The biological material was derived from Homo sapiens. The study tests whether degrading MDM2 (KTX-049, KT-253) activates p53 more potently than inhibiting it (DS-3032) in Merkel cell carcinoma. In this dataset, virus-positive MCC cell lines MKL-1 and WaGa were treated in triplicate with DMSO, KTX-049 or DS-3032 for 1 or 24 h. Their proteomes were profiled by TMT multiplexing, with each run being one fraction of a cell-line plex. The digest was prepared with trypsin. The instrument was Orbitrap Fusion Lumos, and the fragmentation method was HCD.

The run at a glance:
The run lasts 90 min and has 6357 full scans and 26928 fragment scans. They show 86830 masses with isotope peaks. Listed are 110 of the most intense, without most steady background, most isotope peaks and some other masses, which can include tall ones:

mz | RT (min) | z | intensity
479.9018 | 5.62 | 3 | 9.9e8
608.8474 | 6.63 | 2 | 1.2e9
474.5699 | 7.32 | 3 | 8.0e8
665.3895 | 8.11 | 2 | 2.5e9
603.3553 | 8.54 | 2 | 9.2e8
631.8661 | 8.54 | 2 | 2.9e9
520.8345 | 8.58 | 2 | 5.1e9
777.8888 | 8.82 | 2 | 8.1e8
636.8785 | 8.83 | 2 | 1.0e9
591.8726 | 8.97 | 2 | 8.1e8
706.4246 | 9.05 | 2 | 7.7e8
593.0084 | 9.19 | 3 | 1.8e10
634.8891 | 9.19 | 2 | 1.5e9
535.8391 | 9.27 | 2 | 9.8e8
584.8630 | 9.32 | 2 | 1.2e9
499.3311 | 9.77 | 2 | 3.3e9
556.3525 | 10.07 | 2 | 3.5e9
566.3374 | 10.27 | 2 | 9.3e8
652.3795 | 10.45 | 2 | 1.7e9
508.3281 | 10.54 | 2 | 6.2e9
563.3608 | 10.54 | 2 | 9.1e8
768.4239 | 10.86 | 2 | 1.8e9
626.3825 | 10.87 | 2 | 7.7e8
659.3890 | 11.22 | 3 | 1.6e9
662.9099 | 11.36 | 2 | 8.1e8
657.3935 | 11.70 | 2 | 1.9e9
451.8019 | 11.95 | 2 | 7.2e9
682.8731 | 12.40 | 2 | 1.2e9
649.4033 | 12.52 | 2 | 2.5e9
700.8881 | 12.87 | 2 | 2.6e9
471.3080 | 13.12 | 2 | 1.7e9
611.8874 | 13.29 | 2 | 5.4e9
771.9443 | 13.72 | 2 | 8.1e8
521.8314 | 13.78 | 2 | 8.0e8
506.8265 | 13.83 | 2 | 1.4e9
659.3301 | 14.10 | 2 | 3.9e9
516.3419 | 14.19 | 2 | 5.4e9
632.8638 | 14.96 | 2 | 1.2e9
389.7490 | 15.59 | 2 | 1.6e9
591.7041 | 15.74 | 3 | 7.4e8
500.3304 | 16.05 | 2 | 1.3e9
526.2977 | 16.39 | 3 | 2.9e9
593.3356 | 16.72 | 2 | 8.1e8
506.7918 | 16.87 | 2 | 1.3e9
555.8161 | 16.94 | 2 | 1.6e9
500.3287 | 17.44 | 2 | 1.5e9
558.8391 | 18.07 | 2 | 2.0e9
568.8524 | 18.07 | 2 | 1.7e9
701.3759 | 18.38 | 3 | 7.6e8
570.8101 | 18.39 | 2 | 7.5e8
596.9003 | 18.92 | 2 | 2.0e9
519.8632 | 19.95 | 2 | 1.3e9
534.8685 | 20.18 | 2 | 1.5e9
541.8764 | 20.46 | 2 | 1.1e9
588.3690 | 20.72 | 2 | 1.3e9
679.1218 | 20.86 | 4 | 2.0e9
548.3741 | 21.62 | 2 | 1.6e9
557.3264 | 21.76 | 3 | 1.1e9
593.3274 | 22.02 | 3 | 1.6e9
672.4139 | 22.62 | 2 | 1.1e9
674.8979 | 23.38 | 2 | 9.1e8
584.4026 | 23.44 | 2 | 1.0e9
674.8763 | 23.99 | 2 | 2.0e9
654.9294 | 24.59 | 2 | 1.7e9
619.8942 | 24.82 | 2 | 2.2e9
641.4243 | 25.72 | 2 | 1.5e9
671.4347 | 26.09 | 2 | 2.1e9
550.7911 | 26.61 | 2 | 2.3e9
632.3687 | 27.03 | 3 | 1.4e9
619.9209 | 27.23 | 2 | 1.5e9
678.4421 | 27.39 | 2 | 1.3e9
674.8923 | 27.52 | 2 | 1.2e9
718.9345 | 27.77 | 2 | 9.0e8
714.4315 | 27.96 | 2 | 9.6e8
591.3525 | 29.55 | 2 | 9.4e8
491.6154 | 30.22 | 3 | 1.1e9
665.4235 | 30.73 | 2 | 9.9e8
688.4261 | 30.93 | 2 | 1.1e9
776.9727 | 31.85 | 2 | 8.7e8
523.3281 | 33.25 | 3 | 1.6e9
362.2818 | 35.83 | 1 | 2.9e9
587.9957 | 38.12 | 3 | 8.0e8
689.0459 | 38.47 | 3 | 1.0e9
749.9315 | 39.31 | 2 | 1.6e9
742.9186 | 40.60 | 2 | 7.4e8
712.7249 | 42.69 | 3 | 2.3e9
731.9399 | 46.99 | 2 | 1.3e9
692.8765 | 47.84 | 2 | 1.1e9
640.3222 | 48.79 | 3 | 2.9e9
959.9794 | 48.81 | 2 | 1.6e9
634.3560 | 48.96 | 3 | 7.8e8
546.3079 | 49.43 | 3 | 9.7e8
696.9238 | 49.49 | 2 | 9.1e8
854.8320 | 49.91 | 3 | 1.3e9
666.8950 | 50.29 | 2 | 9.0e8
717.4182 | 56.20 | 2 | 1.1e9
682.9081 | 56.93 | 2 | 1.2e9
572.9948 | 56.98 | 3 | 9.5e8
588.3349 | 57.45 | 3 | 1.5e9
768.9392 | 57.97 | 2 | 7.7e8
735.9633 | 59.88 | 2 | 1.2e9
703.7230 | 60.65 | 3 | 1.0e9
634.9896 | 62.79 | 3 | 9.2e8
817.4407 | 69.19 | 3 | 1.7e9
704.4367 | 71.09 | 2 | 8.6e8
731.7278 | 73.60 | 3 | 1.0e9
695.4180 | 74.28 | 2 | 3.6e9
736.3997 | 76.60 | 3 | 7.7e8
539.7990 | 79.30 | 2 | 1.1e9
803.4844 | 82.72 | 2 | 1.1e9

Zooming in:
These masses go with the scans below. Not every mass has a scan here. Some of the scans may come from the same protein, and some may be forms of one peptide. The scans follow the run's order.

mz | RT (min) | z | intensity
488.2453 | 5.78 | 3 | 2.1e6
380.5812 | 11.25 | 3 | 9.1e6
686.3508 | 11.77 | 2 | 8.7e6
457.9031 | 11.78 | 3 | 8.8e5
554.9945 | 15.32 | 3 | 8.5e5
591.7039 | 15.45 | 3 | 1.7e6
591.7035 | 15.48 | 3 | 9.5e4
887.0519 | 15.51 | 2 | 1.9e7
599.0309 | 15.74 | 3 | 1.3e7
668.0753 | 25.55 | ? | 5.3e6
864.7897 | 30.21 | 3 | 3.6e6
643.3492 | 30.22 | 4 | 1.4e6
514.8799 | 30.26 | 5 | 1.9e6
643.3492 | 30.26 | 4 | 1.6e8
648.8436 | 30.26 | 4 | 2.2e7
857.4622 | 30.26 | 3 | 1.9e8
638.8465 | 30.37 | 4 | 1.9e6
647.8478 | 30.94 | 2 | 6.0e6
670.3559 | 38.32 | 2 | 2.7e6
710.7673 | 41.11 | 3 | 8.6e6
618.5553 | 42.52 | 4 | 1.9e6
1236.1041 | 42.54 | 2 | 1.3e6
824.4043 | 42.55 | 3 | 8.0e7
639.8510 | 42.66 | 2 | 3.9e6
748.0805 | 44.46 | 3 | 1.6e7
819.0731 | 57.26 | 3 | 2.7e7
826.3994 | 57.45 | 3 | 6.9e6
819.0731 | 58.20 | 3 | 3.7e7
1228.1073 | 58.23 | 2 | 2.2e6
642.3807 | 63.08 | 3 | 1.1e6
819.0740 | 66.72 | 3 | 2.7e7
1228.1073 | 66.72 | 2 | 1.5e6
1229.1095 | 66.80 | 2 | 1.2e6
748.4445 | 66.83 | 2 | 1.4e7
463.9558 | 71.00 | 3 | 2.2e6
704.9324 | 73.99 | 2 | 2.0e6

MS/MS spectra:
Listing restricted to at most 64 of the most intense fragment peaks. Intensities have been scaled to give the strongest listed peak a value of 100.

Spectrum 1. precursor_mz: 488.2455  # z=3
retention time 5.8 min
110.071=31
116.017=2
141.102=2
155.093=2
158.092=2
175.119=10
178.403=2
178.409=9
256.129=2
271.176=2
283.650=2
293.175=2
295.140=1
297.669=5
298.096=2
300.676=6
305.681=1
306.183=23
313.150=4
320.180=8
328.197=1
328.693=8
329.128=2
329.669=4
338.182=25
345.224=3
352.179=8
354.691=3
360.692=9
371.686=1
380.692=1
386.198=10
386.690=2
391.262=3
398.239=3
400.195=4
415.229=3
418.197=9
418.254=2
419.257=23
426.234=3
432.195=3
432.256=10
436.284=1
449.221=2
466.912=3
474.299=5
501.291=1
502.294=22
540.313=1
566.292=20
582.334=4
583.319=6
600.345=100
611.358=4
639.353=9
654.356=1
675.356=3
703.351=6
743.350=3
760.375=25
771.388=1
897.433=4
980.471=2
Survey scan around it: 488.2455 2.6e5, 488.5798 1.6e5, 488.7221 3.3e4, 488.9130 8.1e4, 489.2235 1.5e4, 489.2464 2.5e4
Ranked matches:
#1 [+304.2071]-NM[+15.9949]HC[+57.0215]PASGIR, probability 0.99
Fragment matches:
* 600.345 = y6
* 110.071 = H immonium
* 760.375 = y7
* 419.257 = b1
* 502.294 = b2-CH4SO
* 566.292 = b2
* 175.119 = y1
* 432.256 = y4
* 639.353 = b3-CH4SO
* 352.179 = b3(2+)
* 703.351 = b3
* 583.319 = y6-NH3
* 300.676 = y6(2+)
* 897.433 = y8
* 313.150 = internal-PASG
* 582.334 = y6-H2O
* 432.195 = b4(2+)
* 345.224 = y3
* 466.912 = precursor-CH4SO(3+)
* 675.356 = a3
* 391.262 = a1
* 415.229 = y4-NH3
* 426.234 = internal-PASGI
* 743.350 = y7-NH3
* 298.096 = internal-HC[+57.0215]
* 158.092 = y1-NH3
* 980.471 = y9-CH4SO
* 449.221 = y8(2+)
* 329.128 = internal-C[+57.0215]PA
* 256.129 = internal-PAS
* 271.176 = y2-NH3
* 380.692 = y7(2+)
* 371.686 = y7-H2O(2+)
* 328.197 = y3-NH3

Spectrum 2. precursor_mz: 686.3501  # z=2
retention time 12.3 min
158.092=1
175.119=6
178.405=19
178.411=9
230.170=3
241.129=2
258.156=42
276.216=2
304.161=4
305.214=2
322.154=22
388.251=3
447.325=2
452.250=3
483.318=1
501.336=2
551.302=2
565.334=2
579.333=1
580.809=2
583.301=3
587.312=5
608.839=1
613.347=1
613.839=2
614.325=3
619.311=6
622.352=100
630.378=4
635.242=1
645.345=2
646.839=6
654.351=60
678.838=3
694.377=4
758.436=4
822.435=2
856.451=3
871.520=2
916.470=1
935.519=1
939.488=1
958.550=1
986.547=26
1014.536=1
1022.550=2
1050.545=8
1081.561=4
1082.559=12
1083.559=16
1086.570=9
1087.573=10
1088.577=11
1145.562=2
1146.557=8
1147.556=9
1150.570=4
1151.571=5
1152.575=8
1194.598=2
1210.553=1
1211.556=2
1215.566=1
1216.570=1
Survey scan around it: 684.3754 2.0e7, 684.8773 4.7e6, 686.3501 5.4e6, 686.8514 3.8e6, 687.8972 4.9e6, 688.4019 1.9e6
Ranked matches:
#1 [+304.2071]-M[+15.9949]LEQLDM[+15.9949]R, probability 0.90
Fragment matches:
* 654.351 = precursor-CH4SO(2+)
* 258.156 = y2-CH4SO
* 986.547 = b6-CH4SO
* 322.154 = y2
* 1050.545 = b6
* 175.119 = y1
* 630.378 = b3-CH4SO
* 758.436 = b4-CH4SO
* 694.377 = b3
* 614.325 = y5-CH4SO
* 452.250 = b1
* 856.451 = y7-CH4SO
* 871.520 = b5-CH4SO
* 822.435 = b4
* 1022.550 = a6
* 305.214 = cleaved tag
* 565.334 = b2
* 501.336 = b2-CH4SO
* 158.092 = y1-NH3
* 935.519 = b5

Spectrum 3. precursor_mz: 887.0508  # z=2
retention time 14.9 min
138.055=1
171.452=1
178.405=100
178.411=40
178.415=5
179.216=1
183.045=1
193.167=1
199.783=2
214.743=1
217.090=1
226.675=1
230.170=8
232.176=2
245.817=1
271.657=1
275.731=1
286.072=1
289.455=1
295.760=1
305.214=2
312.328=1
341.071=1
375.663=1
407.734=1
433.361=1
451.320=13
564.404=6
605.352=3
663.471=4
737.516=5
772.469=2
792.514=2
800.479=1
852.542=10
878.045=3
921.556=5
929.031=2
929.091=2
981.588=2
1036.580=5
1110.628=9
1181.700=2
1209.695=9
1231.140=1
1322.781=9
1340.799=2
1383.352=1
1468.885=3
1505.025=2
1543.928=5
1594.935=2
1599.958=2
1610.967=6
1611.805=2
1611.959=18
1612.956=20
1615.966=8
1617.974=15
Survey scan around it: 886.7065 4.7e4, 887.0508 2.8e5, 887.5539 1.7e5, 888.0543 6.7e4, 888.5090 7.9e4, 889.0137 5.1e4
Ranked matches:
#1 [+304.2071]-K[+304.2071]DEEVLK[+304.2071], probability 0.99
Fragment matches:
* 451.320 = y1
* 852.542 = b2
* 1322.781 = b6
* 1110.628 = b4
* 1209.695 = b5
* 564.404 = y2
* 921.556 = y5
* 737.516 = b1
* 1036.580 = y6
* 663.471 = y3
* 878.045 = precursor-H2O(2+)
* 605.352 = b5(2+)
* 792.514 = y4
* 305.214 = cleaved tag
* 981.588 = b3
* 1181.700 = a5

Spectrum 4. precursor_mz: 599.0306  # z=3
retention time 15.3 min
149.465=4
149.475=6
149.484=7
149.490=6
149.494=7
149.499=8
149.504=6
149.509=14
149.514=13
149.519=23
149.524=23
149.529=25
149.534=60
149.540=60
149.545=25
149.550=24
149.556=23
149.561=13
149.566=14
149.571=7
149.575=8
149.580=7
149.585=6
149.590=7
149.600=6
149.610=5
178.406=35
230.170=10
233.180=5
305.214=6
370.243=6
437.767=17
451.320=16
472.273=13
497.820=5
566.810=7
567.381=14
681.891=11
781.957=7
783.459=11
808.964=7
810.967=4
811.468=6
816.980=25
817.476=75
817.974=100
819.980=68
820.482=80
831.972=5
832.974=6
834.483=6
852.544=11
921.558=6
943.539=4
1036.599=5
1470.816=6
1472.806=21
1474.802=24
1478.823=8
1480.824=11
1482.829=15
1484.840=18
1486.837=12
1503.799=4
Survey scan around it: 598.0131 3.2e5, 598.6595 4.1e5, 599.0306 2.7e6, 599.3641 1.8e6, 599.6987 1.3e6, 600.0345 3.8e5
Ranked matches: unknown

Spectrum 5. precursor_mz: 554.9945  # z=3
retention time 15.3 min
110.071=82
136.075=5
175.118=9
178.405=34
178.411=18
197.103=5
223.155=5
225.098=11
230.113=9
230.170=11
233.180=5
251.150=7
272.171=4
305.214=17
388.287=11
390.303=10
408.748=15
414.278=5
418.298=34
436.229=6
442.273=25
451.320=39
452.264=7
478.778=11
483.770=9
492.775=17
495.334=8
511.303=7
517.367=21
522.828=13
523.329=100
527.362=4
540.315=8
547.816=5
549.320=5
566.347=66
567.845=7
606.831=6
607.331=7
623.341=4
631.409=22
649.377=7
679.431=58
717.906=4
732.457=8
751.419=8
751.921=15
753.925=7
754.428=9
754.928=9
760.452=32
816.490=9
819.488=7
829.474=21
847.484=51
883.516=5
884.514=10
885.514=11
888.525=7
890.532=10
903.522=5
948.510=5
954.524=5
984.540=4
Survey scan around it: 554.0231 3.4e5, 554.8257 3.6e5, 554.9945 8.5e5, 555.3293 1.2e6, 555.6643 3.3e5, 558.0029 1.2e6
Ranked matches:
#1 [+304.2071]-IVNESHLDK[+304.2071], probability 0.99
Fragment matches:
* 110.071 = H immonium
* 566.347 = y2
* 679.431 = y3
* 847.484 = b5
* 451.320 = y1
* 418.298 = b1
* 760.452 = b4
* 631.409 = b3
* 517.367 = b2
* 829.474 = b5-H2O
* 305.214 = cleaved tag
* 492.775 = b6(2+)
* 408.748 = y4(2+)
* 225.098 = internal-SH
* 885.514 = y5-H2O
* 390.303 = a1
* 483.770 = b6-H2O(2+)
* 816.490 = y4
* 540.315 = b7-H2O(2+)
* 732.457 = a4
* 819.488 = a5
* 251.150 = internal-HL
* 607.331 = b8(2+) iso1
* 452.264 = y5(2+)
* 606.831 = b8(2+)
* 903.522 = y5
* 223.155 = internal-HL-CO
* 197.103 = internal-SH-CO
* 549.320 = b7(2+)
* 984.540 = b6
* 623.341 = y8(2+)

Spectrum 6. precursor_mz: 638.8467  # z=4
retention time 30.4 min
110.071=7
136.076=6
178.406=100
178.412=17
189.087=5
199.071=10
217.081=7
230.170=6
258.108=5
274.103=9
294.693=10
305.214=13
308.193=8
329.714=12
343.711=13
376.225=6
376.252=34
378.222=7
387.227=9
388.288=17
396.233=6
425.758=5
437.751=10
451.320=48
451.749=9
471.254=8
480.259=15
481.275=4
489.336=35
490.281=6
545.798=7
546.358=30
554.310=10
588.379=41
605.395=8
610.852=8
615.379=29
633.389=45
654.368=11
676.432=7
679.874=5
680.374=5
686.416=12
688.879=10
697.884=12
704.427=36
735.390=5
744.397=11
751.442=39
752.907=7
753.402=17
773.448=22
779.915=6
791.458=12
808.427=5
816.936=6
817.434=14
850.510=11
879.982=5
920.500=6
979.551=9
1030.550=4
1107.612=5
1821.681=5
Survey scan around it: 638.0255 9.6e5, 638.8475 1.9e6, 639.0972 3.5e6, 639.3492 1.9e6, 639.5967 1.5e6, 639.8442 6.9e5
Ranked matches: unassigned

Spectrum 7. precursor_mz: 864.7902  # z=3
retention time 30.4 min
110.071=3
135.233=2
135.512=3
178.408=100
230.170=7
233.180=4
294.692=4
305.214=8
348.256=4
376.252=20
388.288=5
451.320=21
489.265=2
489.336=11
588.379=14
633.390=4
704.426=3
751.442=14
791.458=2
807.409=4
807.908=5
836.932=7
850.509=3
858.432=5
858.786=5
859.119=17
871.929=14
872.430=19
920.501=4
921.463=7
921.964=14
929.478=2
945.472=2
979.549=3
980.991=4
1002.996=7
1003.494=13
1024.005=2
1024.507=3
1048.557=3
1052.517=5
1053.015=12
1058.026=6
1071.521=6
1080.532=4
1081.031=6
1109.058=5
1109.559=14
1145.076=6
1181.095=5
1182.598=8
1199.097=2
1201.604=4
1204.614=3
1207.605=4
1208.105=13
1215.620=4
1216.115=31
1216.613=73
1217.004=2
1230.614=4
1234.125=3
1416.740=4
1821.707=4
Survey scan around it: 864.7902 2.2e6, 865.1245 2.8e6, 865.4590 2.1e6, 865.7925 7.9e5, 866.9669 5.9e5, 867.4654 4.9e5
Ranked matches:
#1 [+304.2071]-AIGSASEGAQSSLQEVYHK[+304.2071] with a sodium ion in place of a proton (+21.982 Da); the site is not settled, probability 0.90
Fragment matches:
* 451.320 = y1
* 376.252 = b1
* 859.119 = precursor-NH3(3+)
* 588.379 = y2
* 751.442 = y3
* 1053.015 = y17(2+) iso1
* 489.336 = b2
* 305.214 = cleaved tag
* 836.932 = y12(2+)
* 1071.521 = b18(2+)
* 1109.058 = y18(2+)
* 858.786 = precursor-H2O(3+)
* 1052.517 = y17(2+)
* 633.390 = b4
* 920.501 = b7
* 1416.740 = y9
* 348.256 = a1
* 294.692 = y2(2+)
* 1024.507 = y16(2+) iso1
* 1048.557 = b9
* 110.071 = H immonium
* 704.426 = b5
* 850.509 = y4
* 1024.005 = y16(2+)
* 791.458 = b6

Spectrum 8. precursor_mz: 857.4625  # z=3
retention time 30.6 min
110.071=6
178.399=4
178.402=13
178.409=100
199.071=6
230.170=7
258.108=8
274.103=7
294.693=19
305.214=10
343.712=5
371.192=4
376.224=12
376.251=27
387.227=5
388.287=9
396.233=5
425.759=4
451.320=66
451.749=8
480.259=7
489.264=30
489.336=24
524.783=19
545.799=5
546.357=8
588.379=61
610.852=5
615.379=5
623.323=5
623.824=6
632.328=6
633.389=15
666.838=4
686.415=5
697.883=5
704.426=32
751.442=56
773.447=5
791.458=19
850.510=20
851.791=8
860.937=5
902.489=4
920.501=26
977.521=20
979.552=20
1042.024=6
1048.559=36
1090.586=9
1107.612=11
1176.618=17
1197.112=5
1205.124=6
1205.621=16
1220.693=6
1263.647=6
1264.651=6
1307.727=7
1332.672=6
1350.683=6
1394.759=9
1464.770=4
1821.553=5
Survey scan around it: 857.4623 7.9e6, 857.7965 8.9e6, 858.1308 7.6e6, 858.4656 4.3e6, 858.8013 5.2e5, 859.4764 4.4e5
Relative to scan 7, this peptide measures about 21.98 Da lighter. The peaks in common include that scan's b6, b7, b9, y1, y2, y2(2+), y3 and y4. Moved by the same mass: scan 7's y9 to 1394.759.
Ranked matches:
#1 [+304.2071]-AIGSASEGAQSSLQEVYHK[+304.2071], probability 0.99
Fragment matches:
* 451.320 = y1
* 588.379 = y2
* 751.442 = y3
* 1048.559 = b9
* 704.426 = b5
* 376.251 = b1
* 920.501 = b7
* 489.336 = b2
* 979.552 = y5
* 850.510 = y4
* 977.521 = b8
* 294.693 = y2(2+)
* 791.458 = b6
* 1176.618 = b10
* 633.389 = b4
* 376.224 = y3(2+)
* 1107.612 = y6
* 305.214 = cleaved tag
* 1394.759 = y9
* 1090.586 = y6-NH3
* 851.791 = precursor-NH3(3+)
* 546.357 = b3
* 258.108 = internal-QE
* 1307.727 = y8
* 274.103 = internal-SEG
* 1220.693 = y7
* 1350.683 = b12
* 1264.651 = b11 iso1
* 1332.672 = b12-H2O
* 1263.647 = b11
* 110.071 = H immonium
* 697.883 = y9(2+)
* 545.799 = y6-NH3(2+)
* 773.447 = b6-H2O
* 615.379 = b4-H2O
* 610.852 = y7(2+)
* 686.415 = b5-H2O
* 902.489 = b7-H2O
* 371.192 = internal-LQE
* 425.759 = y4(2+)

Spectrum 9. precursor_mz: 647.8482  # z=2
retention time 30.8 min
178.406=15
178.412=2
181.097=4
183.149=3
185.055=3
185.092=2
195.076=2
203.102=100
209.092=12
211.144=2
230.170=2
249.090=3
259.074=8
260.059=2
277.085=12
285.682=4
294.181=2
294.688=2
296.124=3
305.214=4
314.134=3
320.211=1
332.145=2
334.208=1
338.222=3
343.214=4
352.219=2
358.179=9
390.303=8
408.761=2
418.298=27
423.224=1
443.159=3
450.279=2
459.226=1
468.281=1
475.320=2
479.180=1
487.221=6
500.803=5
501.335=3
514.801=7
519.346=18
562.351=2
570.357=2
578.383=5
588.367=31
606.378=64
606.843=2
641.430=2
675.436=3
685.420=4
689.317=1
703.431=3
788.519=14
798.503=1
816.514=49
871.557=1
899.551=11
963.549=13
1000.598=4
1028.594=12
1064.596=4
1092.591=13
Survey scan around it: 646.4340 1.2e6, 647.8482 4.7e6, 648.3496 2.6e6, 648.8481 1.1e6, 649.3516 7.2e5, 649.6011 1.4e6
Ranked matches:
#1 [+304.2071]-ITSPLM[+15.9949]EPS, probability 0.99
Fragment matches:
* 203.102 = y2
* 606.378 = b3
* 816.514 = b5
* 588.367 = b3-H2O
* 418.298 = b1
* 519.346 = b2
* 788.519 = a5
* 1092.591 = b7
* 963.549 = b6
* 1028.594 = b7-CH4SO
* 277.085 = internal-M[+15.9949]E
* 899.551 = b6-CH4SO
* 358.179 = internal-PLM[+15.9949]
* 390.303 = a1
* 259.074 = internal-M[+15.9949]E-H2O
* 487.221 = internal-PLM[+15.9949]E
* 578.383 = a3
* 305.214 = cleaved tag
* 1064.596 = a7
* 685.420 = b4-H2O
* 249.090 = internal-M[+15.9949]E-CO
* 183.149 = internal-PL-CO
* 314.134 = y3-H2O
* 501.335 = b2-H2O
* 675.436 = a4
* 703.431 = b4
* 185.092 = y2-H2O
* 211.144 = internal-PL
* 332.145 = y3
* 689.317 = y6
* 479.180 = y4
* 798.503 = b5-H2O

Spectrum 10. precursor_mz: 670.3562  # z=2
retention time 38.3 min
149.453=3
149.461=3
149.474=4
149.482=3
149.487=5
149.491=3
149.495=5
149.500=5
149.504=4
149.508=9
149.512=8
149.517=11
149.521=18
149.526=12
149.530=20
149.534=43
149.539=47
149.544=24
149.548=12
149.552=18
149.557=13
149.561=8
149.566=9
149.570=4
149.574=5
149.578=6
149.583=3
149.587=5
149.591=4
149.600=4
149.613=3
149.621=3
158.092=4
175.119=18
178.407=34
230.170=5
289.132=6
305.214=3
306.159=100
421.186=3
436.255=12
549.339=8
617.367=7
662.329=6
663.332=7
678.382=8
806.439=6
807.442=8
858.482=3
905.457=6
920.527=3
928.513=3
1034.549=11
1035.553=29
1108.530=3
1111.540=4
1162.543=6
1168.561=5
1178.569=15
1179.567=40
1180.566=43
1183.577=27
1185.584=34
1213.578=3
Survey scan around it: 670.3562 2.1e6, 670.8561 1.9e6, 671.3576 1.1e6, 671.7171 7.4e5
Ranked matches:
#1 [+304.2071]-MLEQLDMR, probability 0.99
Fragment matches:
* 306.159 = y2
* 175.119 = y1
* 436.255 = b1
* 1034.549 = b6
* 678.382 = b3
* 549.339 = b2
* 806.439 = b4
* 289.132 = y2-NH3
* 662.329 = y5
* 158.092 = y1-NH3
* 305.214 = cleaved tag
* 421.186 = y3

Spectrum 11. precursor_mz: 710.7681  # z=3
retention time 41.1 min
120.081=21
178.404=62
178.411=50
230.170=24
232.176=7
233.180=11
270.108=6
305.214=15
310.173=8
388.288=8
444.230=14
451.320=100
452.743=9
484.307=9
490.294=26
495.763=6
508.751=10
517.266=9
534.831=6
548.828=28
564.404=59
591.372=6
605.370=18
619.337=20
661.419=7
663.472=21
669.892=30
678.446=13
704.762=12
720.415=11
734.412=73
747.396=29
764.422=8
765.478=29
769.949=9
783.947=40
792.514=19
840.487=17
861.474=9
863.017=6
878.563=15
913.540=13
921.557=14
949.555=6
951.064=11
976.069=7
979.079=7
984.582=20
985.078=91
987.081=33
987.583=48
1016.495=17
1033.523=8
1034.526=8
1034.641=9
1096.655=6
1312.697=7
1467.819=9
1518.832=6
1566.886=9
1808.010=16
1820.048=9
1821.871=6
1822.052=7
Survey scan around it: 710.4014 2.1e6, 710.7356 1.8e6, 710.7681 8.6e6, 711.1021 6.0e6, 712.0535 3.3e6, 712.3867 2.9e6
Ranked matches:
#1 [+304.2071]-TK[+304.2071]EELEEVIK[+304.2071], probability 0.99
Fragment matches:
* 451.320 = y1
* 734.412 = b7(2+)
* 564.404 = y2
* 783.947 = b8(2+)
* 669.892 = b6(2+)
* 548.828 = b4(2+)
* 663.472 = y3
* 792.514 = y4
* 605.370 = b5(2+)
* 840.487 = b9(2+)
* 305.214 = cleaved tag
* 921.557 = y5
* 704.762 = precursor-H2O(3+)
* 1034.641 = y6
* 1467.819 = b7
* 484.307 = b3(2+)
* 1566.886 = b8
* 1096.655 = b4
* 863.017 = y9(2+)

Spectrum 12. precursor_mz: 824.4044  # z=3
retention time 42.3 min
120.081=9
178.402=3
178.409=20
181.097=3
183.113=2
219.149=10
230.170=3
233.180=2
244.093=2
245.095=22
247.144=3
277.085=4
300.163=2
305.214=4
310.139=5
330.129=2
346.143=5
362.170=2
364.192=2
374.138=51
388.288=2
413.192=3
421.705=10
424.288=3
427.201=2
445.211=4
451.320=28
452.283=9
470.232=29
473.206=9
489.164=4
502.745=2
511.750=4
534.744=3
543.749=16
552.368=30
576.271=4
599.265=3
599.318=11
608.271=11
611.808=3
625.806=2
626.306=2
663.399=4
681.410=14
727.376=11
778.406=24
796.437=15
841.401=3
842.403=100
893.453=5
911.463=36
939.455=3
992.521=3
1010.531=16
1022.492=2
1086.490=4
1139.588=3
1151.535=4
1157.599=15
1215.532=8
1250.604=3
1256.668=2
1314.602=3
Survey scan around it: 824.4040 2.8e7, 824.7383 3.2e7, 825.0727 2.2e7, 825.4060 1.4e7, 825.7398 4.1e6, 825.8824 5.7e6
Ranked matches:
#1 [+304.2071]-FM[+15.9949]QDPM[+15.9949]EVFVDDETK[+304.2071], probability 0.99
Fragment matches:
* 842.403 = b4
* 374.138 = internal-PM[+15.9949]E
* 911.463 = y5
* 552.368 = y2
* 451.320 = y1
* 778.406 = b4-CH4SO
* 245.095 = internal-PM[+15.9949]
* 1010.531 = y6
* 796.437 = y4
* 1157.599 = y7
* 681.410 = y3
* 599.318 = b2
* 727.376 = b3
* 219.149 = internal-VF-CO
* 120.081 = F immonium
* 452.283 = b1
* 473.206 = internal-PM[+15.9949]EV
* 1215.532 = b7
* 893.453 = y5-H2O
* 277.085 = internal-M[+15.9949]E
* 1086.490 = b6
* 663.399 = y3-H2O
* 305.214 = cleaved tag
* 489.164 = internal-DPM[+15.9949]E
* 1151.535 = b7-CH4SO
* 1314.602 = b8
* 424.288 = a1
* 939.455 = b5
* 1250.604 = b8-CH4SO
* 992.521 = y6-H2O
* 1139.588 = y7-H2O
* 247.144 = internal-VF
* 244.093 = internal-QD
* 1022.492 = b6-CH4SO
* 330.129 = internal-VDD
* 1256.668 = y8
* 362.170 = internal-FVD

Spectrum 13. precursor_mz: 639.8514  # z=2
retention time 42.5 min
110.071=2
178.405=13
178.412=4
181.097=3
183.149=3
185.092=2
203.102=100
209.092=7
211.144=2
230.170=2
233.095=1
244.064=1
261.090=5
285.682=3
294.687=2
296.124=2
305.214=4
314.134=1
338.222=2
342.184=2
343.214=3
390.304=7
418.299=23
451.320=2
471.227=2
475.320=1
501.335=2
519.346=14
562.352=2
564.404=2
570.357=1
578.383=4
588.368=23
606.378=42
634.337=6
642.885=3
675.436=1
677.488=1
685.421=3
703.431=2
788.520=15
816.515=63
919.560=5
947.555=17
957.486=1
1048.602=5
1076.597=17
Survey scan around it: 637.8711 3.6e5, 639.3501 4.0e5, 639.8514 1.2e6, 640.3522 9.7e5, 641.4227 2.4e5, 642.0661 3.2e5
Relative to scan 9, the neutral mass is about 15.99 Da lighter. The peaks in common include scan 9's b1, b2, b3, b4, b5 and y2. Shifted by that mass: that scan's b6 to 947.555, b7 to 1076.597.
Ranked matches:
#1 [+304.2071]-ITSPLMEPS, probability 0.99
Fragment matches:
* 203.102 = y2
* 816.515 = b5
* 606.378 = b3
* 418.299 = b1
* 588.368 = b3-H2O
* 947.555 = b6
* 1076.597 = b7
* 788.520 = a5
* 519.346 = b2
* 390.304 = a1
* 919.560 = a6
* 261.090 = internal-ME
* 1048.602 = a7
* 305.214 = cleaved tag
* 578.383 = a3
* 183.149 = internal-PL-CO
* 685.421 = b4-H2O
* 703.431 = b4
* 501.335 = b2-H2O
* 471.227 = internal-PLME
* 211.144 = internal-PL
* 185.092 = y2-H2O
* 342.184 = internal-PLM
* 314.134 = y3-H2O
* 233.095 = internal-ME-CO
* 675.436 = a4

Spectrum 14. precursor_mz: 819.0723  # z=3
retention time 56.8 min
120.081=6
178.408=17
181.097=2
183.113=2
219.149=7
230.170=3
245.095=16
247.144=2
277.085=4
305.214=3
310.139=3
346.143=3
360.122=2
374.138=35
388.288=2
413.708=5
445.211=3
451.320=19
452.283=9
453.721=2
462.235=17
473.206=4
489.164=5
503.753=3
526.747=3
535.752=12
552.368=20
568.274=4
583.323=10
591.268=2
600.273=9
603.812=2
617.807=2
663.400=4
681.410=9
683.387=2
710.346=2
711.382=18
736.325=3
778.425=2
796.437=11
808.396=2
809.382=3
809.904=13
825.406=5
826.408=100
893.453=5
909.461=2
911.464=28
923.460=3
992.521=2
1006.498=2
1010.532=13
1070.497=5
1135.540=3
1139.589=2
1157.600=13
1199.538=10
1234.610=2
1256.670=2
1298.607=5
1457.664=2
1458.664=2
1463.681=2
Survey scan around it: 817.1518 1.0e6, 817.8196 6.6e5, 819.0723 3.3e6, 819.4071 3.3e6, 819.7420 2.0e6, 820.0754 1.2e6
Against scan 12, this peptide measures about 16.00 Da lighter. The peaks in common include that scan's y1, y2, y3, y4, y5, y6, y7 and y8. Shifted by that mass: scan 12's b2 to 583.323, b3 to 711.382, b4 to 826.408, b5 to 923.460, b6 to 1070.497.
Ranked matches:
#1 [+304.2071]-FMQDPM[+15.9949]EVFVDDETK[+304.2071], probability 0.99
Fragment matches:
* 826.408 = b4
* 374.138 = internal-PM[+15.9949]E
* 911.464 = y5
* 552.368 = y2
* 451.320 = y1
* 711.382 = b3
* 245.095 = internal-PM[+15.9949]
* 1157.600 = y7
* 1010.532 = y6
* 796.437 = y4
* 1199.538 = b7
* 583.323 = b2
* 681.410 = y3
* 452.283 = b1
* 219.149 = internal-VF-CO
* 120.081 = F immonium
* 1070.497 = b6
* 1298.607 = b8
* 893.453 = y5-H2O
* 489.164 = internal-DPM[+15.9949]E
* 473.206 = internal-PM[+15.9949]EV
* 663.400 = y3-H2O
* 277.085 = internal-M[+15.9949]E
* 305.214 = cleaved tag
* 1135.540 = b7-CH4SO
* 809.382 = b4-NH3
* 923.460 = b5
* 247.144 = internal-VF
* 808.396 = b4-H2O
* 1139.589 = y7-H2O
* 360.122 = internal-DPM[+15.9949]
* 1234.610 = b8-CH4SO
* 992.521 = y6-H2O
* 1006.498 = b6-CH4SO
* 778.425 = y4-H2O
* 683.387 = a3
* 1256.670 = y8

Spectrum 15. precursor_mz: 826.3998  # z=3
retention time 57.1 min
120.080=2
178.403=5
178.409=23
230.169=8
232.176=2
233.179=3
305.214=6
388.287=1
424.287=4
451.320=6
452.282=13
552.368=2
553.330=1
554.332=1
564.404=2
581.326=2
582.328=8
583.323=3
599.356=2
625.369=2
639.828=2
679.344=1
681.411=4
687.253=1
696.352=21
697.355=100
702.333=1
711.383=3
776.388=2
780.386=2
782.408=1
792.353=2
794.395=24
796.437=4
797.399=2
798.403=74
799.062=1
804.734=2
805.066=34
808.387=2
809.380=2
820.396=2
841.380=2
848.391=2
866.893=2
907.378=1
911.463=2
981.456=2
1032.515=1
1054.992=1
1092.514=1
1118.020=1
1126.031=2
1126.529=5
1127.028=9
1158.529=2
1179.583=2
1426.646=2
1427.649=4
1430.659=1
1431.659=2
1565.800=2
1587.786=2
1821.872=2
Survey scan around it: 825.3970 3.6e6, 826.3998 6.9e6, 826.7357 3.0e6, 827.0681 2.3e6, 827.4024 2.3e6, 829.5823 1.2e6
Ranked matches:
#1 [+304.2071]-FMQDPM[+15.9949]EVFVDDETK[+304.2071], carrying a sodium ion in place of a proton (+21.982 Da) at an undetermined site, probability 0.40
#2 another sequence or form, probability 0.60
Fragment matches:
* 805.066 = precursor-CH4SO(3+)
* 452.282 = b1
* 305.214 = cleaved tag
* 451.320 = y1
* 424.287 = a1
* 796.437 = y4
* 681.411 = y3
* 711.383 = b3
* 583.323 = b2
* 809.380 = b4-NH3
* 552.368 = y2
* 820.396 = precursor-H2O(3+)
* 1179.583 = y7
* 1587.786 = y11-CH4SO
* 120.080 = F immonium
* 639.828 = y8(2+)
* 1032.515 = y6

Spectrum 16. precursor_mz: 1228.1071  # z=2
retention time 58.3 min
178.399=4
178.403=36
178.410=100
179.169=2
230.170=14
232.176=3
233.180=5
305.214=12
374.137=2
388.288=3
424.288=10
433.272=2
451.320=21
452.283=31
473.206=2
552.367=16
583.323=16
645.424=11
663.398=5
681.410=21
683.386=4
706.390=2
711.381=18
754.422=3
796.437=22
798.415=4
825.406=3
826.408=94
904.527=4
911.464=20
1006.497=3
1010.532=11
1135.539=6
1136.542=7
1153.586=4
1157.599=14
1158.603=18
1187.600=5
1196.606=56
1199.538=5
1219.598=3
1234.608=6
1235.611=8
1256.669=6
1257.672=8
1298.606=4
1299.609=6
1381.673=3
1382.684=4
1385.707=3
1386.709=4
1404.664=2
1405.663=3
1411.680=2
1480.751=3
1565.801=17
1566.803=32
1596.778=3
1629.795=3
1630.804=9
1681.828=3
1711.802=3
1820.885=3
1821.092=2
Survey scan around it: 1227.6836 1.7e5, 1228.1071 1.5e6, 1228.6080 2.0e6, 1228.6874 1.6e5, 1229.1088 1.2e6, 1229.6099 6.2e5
The same neutral mass as scan 14, at another charge, but 2 min later. Shared peaks include that scan's y1, y2, y3, y4, y5, y6, y7 and y8.
Ranked matches:
#1 [+304.2071]-FMQDPM[+15.9949]EVFVDDETK[+304.2071], probability 0.99
Fragment matches:
* 826.408 = b4
* 452.283 = b1
* 796.437 = y4
* 451.320 = y1
* 681.410 = y3
* 911.464 = y5
* 1158.603 = y7 iso1
* 711.381 = b3
* 1565.801 = y11-CH4SO
* 583.323 = b2
* 552.367 = y2
* 1157.599 = y7
* 305.214 = cleaved tag
* 1010.532 = y6
* 424.288 = a1
* 1257.672 = y8 iso1
* 1235.611 = b8-CH4SO iso1
* 1136.542 = b7-CH4SO iso1
* 1234.608 = b8-CH4SO
* 1256.669 = y8
* 1135.539 = b7-CH4SO
* 1299.609 = b8 iso1
* 1199.538 = b7
* 663.398 = y3-H2O
* 1298.606 = b8
* 1386.709 = y9 iso1
* 683.386 = a3
* 1382.684 = b9-CH4SO iso1
* 798.415 = a4
* 1629.795 = y11
* 1219.598 = precursor-NH3(2+)
* 1480.751 = b10-CH4SO
* 1385.707 = y9
* 1381.673 = b9-CH4SO
* 1006.497 = b6-CH4SO
* 374.137 = internal-PM[+15.9949]E
* 473.206 = internal-PM[+15.9949]EV

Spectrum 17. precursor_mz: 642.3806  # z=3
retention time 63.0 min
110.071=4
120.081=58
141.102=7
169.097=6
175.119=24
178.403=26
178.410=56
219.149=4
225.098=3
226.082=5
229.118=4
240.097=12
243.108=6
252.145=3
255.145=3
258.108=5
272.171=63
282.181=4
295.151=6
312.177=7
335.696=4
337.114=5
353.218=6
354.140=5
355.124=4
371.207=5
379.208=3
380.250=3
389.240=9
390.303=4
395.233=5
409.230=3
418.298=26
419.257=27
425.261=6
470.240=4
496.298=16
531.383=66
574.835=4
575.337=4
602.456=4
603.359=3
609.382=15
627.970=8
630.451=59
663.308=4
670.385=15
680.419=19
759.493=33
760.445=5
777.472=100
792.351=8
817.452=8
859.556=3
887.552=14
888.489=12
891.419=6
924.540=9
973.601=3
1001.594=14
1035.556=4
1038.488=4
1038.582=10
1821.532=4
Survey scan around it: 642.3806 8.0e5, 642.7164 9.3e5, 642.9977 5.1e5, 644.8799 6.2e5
Ranked matches:
#1 [+304.2071]-LLVEQNFPAIAIHR, probability 0.99
Fragment matches:
* 777.472 = y7
* 531.383 = b2
* 630.451 = b3
* 120.081 = F immonium
* 759.493 = b4
* 418.298 = b1
* 175.119 = y1
* 680.419 = y6
* 496.298 = y4
* 609.382 = y5
* 1001.594 = b6
* 887.552 = b5
* 240.097 = internal-EQ-H2O
* 1038.582 = y9
* 389.240 = y7(2+)
* 924.540 = y8
* 312.177 = y2
* 141.102 = internal-PA-CO
* 295.151 = y2-NH3
* 243.108 = internal-QN
* 353.218 = internal-PAIA
* 425.261 = y3
* 169.097 = internal-PA
* 760.445 = y7-NH3
* 258.108 = internal-EQ
* 282.181 = internal-PAI
* 110.071 = H immonium
* 229.118 = internal-VE
* 390.303 = a1
* 602.456 = a3
* 859.556 = a5
* 973.601 = a6
* 603.359 = internal-PAIAIH

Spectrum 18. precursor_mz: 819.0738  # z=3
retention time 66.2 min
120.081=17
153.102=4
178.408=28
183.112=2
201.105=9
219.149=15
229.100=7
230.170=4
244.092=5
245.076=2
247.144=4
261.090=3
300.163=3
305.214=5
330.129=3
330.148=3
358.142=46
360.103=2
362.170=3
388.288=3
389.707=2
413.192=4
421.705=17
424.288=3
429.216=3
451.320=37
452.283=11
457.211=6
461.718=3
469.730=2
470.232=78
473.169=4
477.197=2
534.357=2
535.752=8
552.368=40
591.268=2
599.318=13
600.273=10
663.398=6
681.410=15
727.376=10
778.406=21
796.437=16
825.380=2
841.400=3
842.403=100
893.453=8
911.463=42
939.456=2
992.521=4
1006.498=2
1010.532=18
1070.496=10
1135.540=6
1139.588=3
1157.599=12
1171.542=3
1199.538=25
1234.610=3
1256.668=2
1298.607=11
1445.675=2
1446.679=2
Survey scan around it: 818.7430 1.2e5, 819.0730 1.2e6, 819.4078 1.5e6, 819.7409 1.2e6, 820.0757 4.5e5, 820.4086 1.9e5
The same neutral mass as scan 16, in a different charge state, but 8 min later. A modification may sit on another residue here, which would move the fragments between the two sites. Shared peaks include that scan's y1, y2, y3, y4, y5, y6, y7 and y8.
Ranked matches:
#1 [+304.2071]-FM[+15.9949]QDPMEVFVDDETK[+304.2071], probability 0.99
Fragment matches:
* 842.403 = b4
* 358.142 = internal-PME
* 911.463 = y5
* 552.368 = y2
* 451.320 = y1
* 1199.538 = b7
* 778.406 = b4-CH4SO
* 1010.532 = y6
* 120.081 = F immonium
* 796.437 = y4
* 681.410 = y3
* 219.149 = internal-VF-CO
* 599.318 = b2
* 1157.599 = y7
* 452.283 = b1
* 1298.607 = b8
* 727.376 = b3
* 1070.496 = b6
* 201.105 = internal-PM-CO
* 893.453 = y5-H2O
* 229.100 = internal-PM
* 1135.540 = b7-CH4SO
* 457.211 = internal-PMEV
* 663.398 = y3-H2O
* 305.214 = cleaved tag
* 244.092 = internal-QD
* 247.144 = internal-VF
* 992.521 = y6-H2O
* 473.169 = internal-DPME
* 261.090 = internal-ME
* 1234.610 = b8-CH4SO
* 330.129 = internal-VDD
* 424.288 = a1
* 362.170 = internal-FVD
* 1171.542 = a7
* 1139.588 = y7-H2O
* 1006.498 = b6-CH4SO
* 825.380 = b4-NH3
* 360.103 = internal-DDE
* 1256.668 = y8
* 1446.679 = b9 iso1
* 245.076 = internal-DE
* 939.456 = b5
* 1445.675 = b9
* 534.357 = y2-H2O
* 477.197 = internal-FVDD

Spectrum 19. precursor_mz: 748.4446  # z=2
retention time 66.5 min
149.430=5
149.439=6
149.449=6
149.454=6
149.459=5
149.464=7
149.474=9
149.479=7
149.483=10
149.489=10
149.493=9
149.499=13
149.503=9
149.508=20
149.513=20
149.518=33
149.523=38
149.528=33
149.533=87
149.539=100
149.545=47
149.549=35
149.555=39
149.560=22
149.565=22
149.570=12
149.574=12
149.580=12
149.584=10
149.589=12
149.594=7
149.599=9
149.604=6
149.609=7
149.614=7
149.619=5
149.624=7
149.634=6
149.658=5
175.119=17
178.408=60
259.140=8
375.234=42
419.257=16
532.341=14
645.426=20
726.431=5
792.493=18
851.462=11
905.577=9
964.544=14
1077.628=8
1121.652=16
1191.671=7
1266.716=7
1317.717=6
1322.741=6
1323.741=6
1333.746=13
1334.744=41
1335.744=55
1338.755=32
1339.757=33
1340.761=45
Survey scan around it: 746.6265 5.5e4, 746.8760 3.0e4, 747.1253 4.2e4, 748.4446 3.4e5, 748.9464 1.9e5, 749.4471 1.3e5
Ranked matches:
#1 [+304.2071]-NILFLTDVTR, probability 0.99
Fragment matches:
* 375.234 = y3
* 645.426 = b3
* 792.493 = b4
* 175.119 = y1
* 1121.652 = b7
* 419.257 = b1
* 532.341 = b2
* 964.544 = y8
* 851.462 = y7
* 905.577 = b5
* 1077.628 = y9
* 259.140 = y2-NH3

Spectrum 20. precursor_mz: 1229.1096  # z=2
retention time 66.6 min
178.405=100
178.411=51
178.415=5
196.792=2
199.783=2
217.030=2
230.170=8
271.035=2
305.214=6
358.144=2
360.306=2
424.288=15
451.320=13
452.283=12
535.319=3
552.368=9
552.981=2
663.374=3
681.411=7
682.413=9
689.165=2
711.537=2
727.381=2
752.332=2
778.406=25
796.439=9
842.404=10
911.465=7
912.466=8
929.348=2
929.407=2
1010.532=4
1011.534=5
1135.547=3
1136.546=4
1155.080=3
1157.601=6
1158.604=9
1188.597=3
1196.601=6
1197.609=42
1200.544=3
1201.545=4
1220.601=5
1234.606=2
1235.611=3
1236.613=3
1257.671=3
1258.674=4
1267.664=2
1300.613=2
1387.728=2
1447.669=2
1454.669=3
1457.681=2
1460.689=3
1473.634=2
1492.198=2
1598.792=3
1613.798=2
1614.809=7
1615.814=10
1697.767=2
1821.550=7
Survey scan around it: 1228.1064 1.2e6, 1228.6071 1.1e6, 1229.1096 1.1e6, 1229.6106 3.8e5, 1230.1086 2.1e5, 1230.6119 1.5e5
Ranked matches:
#1 [+304.2071]-FM[+15.9949]QDPMEVFVDDETK[+304.2071] selected as M+2, probability 0.99
Fragment matches:
* 778.406 = b4-CH4SO
* 424.288 = a1
* 451.320 = y1
* 452.283 = b1
* 842.404 = b4
* 1615.814 = y11 iso2
* 682.413 = y3 iso1
* 1158.604 = y7 iso1
* 552.368 = y2
* 796.439 = y4
* 912.466 = y5 iso1
* 681.411 = y3
* 1614.809 = y11 iso1
* 911.465 = y5
* 305.214 = cleaved tag
* 1157.601 = y7
* 1011.534 = y6 iso1
* 1010.532 = y6
* 1136.546 = b7-CH4SO iso1
* 1236.613 = b8-CH4SO iso2
* 663.374 = b3-CH4SO
* 535.319 = b2-CH4SO
* 1235.611 = b8-CH4SO iso1
* 1135.547 = b7-CH4SO
* 1234.606 = b8-CH4SO
* 1613.798 = y11
* 727.381 = b3

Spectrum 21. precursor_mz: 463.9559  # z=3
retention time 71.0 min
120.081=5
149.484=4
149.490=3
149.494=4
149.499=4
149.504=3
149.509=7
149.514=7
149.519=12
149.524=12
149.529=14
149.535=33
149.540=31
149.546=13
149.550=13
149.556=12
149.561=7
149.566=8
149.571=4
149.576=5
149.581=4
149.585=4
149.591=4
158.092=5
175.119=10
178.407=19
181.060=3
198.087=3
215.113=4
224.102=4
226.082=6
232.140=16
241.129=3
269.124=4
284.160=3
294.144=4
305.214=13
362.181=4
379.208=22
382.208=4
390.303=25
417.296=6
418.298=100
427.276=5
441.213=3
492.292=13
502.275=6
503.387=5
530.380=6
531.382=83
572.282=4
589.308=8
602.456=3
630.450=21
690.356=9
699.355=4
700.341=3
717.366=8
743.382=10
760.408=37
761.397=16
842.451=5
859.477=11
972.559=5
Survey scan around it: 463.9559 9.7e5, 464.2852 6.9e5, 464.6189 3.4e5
Ranked matches:
#1 [+304.2071]-ILVAT[-18.0106]NLFGR, probability 0.65
#2 another sequence or form, probability 0.35
Fragment matches:
* 418.298 = b1
* 531.382 = b2
* 760.408 = y7
* 390.303 = a1
* 379.208 = y3
* 630.450 = b3
* 232.140 = y2
* 492.292 = y4
* 305.214 = cleaved tag
* 859.477 = y8
* 743.382 = y7-NH3
* 175.119 = y1
* 589.308 = y5-NH3
* 120.081 = F immonium
* 158.092 = y1-NH3
* 842.451 = y8-NH3
* 503.387 = a2
* 972.559 = y9
* 269.124 = internal-AT[-18.0106]N
* 362.181 = y3-NH3
* 215.113 = y2-NH3
* 382.208 = internal-AT[-18.0106]NL
* 602.456 = a3
* 198.087 = internal-T[-18.0106]N

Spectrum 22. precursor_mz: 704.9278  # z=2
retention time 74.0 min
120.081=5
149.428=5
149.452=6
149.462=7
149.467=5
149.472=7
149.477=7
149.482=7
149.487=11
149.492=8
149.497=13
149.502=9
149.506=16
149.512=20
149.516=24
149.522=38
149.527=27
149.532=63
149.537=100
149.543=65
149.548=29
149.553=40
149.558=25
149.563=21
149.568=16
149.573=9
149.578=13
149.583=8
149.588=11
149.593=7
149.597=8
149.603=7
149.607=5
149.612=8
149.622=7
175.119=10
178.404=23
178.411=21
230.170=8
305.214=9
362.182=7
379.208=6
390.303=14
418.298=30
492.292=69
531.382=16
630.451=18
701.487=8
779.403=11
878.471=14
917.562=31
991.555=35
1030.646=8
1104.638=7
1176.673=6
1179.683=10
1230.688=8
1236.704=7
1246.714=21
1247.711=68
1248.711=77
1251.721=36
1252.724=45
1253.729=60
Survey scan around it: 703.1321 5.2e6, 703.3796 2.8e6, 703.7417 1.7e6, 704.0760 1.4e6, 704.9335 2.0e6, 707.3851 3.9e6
Ranked matches:
#1 [+304.2071]-ILVATN[+0.9840]LFGR, probability 0.99
Fragment matches:
* 492.292 = y4
* 991.555 = y9
* 917.562 = b6
* 418.298 = b1
* 630.451 = b3
* 531.382 = b2
* 878.471 = y8
* 390.303 = a1
* 779.403 = y7
* 175.119 = y1
* 305.214 = cleaved tag
* 701.487 = b4
* 1030.646 = b7
* 362.182 = y3-NH3
* 379.208 = y3
* 120.081 = F immonium

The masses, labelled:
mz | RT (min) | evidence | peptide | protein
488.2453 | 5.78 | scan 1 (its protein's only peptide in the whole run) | [+304.2071]-NM[+15.9949]HC[+57.0215]PASGIR | SPRYD7 (rests on one peptide)
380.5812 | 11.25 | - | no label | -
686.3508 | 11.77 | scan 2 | [+304.2071]-M[+15.9949]LEQLDM[+15.9949]R | DDX39A (or a close relative)
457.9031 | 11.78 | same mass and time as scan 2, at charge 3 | [+304.2071]-M[+15.9949]LEQLDM[+15.9949]R | DDX39A (or a close relative)
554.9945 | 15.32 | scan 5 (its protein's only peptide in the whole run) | [+304.2071]-IVNESHLDK[+304.2071] | CCP110 (rests on one peptide)
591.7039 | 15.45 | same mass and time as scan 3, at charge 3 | [+304.2071]-K[+304.2071]DEEVLK[+304.2071] | DDX39A (or a close relative)
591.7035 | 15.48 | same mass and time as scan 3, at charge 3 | [+304.2071]-K[+304.2071]DEEVLK[+304.2071] | DDX39A (or a close relative)
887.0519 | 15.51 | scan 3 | [+304.2071]-K[+304.2071]DEEVLK[+304.2071] | DDX39A (or a close relative)
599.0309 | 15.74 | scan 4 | no label | -
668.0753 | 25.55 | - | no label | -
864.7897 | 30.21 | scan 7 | [+304.2071]-AIGSASEGAQSSLQEVYHK[+304.2071] and a sodium ion in place of a proton (+21.982 Da), position not fixed by the fragments | PSMA5
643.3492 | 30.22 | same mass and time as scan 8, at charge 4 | [+304.2071]-AIGSASEGAQSSLQEVYHK[+304.2071] | PSMA5
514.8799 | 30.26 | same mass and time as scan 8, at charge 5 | [+304.2071]-AIGSASEGAQSSLQEVYHK[+304.2071] | PSMA5
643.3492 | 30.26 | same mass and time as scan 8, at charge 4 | [+304.2071]-AIGSASEGAQSSLQEVYHK[+304.2071] | PSMA5
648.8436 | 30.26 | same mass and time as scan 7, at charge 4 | [+304.2071]-AIGSASEGAQSSLQEVYHK[+304.2071], carrying a sodium ion in place of a proton (+21.982 Da) at an undetermined site | PSMA5
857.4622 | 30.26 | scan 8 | [+304.2071]-AIGSASEGAQSSLQEVYHK[+304.2071] | PSMA5
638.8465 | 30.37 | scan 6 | no label | -
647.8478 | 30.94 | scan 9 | [+304.2071]-ITSPLM[+15.9949]EPS | PSMA5
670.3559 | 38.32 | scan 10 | [+304.2071]-MLEQLDMR | DDX39A (or a close relative)
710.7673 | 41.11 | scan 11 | [+304.2071]-TK[+304.2071]EELEEVIK[+304.2071] | PSMA5
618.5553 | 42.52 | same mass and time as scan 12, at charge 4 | [+304.2071]-FM[+15.9949]QDPM[+15.9949]EVFVDDETK[+304.2071] | DDX39A
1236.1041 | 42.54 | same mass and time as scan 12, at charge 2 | [+304.2071]-FM[+15.9949]QDPM[+15.9949]EVFVDDETK[+304.2071] | DDX39A
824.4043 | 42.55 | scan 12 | [+304.2071]-FM[+15.9949]QDPM[+15.9949]EVFVDDETK[+304.2071] | DDX39A
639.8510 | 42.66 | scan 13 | [+304.2071]-ITSPLMEPS | PSMA5
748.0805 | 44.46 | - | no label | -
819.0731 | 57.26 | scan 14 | [+304.2071]-FMQDPM[+15.9949]EVFVDDETK[+304.2071] | DDX39A
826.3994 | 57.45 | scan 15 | [+304.2071]-FMQDPM[+15.9949]EVFVDDETK[+304.2071], carrying a sodium ion in place of a proton (+21.982 Da) at an undetermined site (only a guess) | DDX39A, if the peptide is right
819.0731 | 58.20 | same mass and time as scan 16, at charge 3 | [+304.2071]-FMQDPM[+15.9949]EVFVDDETK[+304.2071] | DDX39A
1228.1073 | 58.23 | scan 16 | [+304.2071]-FMQDPM[+15.9949]EVFVDDETK[+304.2071] | DDX39A
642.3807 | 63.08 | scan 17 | [+304.2071]-LLVEQNFPAIAIHR | DDX39A (or a close relative)
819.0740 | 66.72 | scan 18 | [+304.2071]-FM[+15.9949]QDPMEVFVDDETK[+304.2071] | DDX39A
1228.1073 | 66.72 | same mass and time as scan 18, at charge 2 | [+304.2071]-FM[+15.9949]QDPMEVFVDDETK[+304.2071] | DDX39A
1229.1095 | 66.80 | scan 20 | [+304.2071]-FM[+15.9949]QDPMEVFVDDETK[+304.2071] selected as M+2 | DDX39A
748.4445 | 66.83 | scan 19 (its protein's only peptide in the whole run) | [+304.2071]-NILFLTDVTR | ENOPH1 (rests on one peptide)
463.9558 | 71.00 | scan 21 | [+304.2071]-ILVAT[-18.0106]NLFGR (uncertain) | DDX39A (or a close relative), if the peptide is right
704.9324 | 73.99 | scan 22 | [+304.2071]-ILVATN[+0.9840]LFGR | DDX39A (or a close relative)

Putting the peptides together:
- Scans 2, 3, 10, 12, 14, 16, 17, 18, 20 and 22: 5 peptides of ATP-dependent RNA helicase DDX39A (DDX39A, O00148). These scans cover residues 155-161, 200-207, 241-255, 305-318 and 339-348 of its 427 residues. 4 of the peptides could also come from a close relative. Scans 15 and 21 may belong here too.
- Scans 7, 8, 9, 11 and 13: 3 peptides of Proteasome subunit alpha type-5 (PSMA5, P28066). These scans cover residues 54-62, 169-187 and 230-239 of its 241 residues.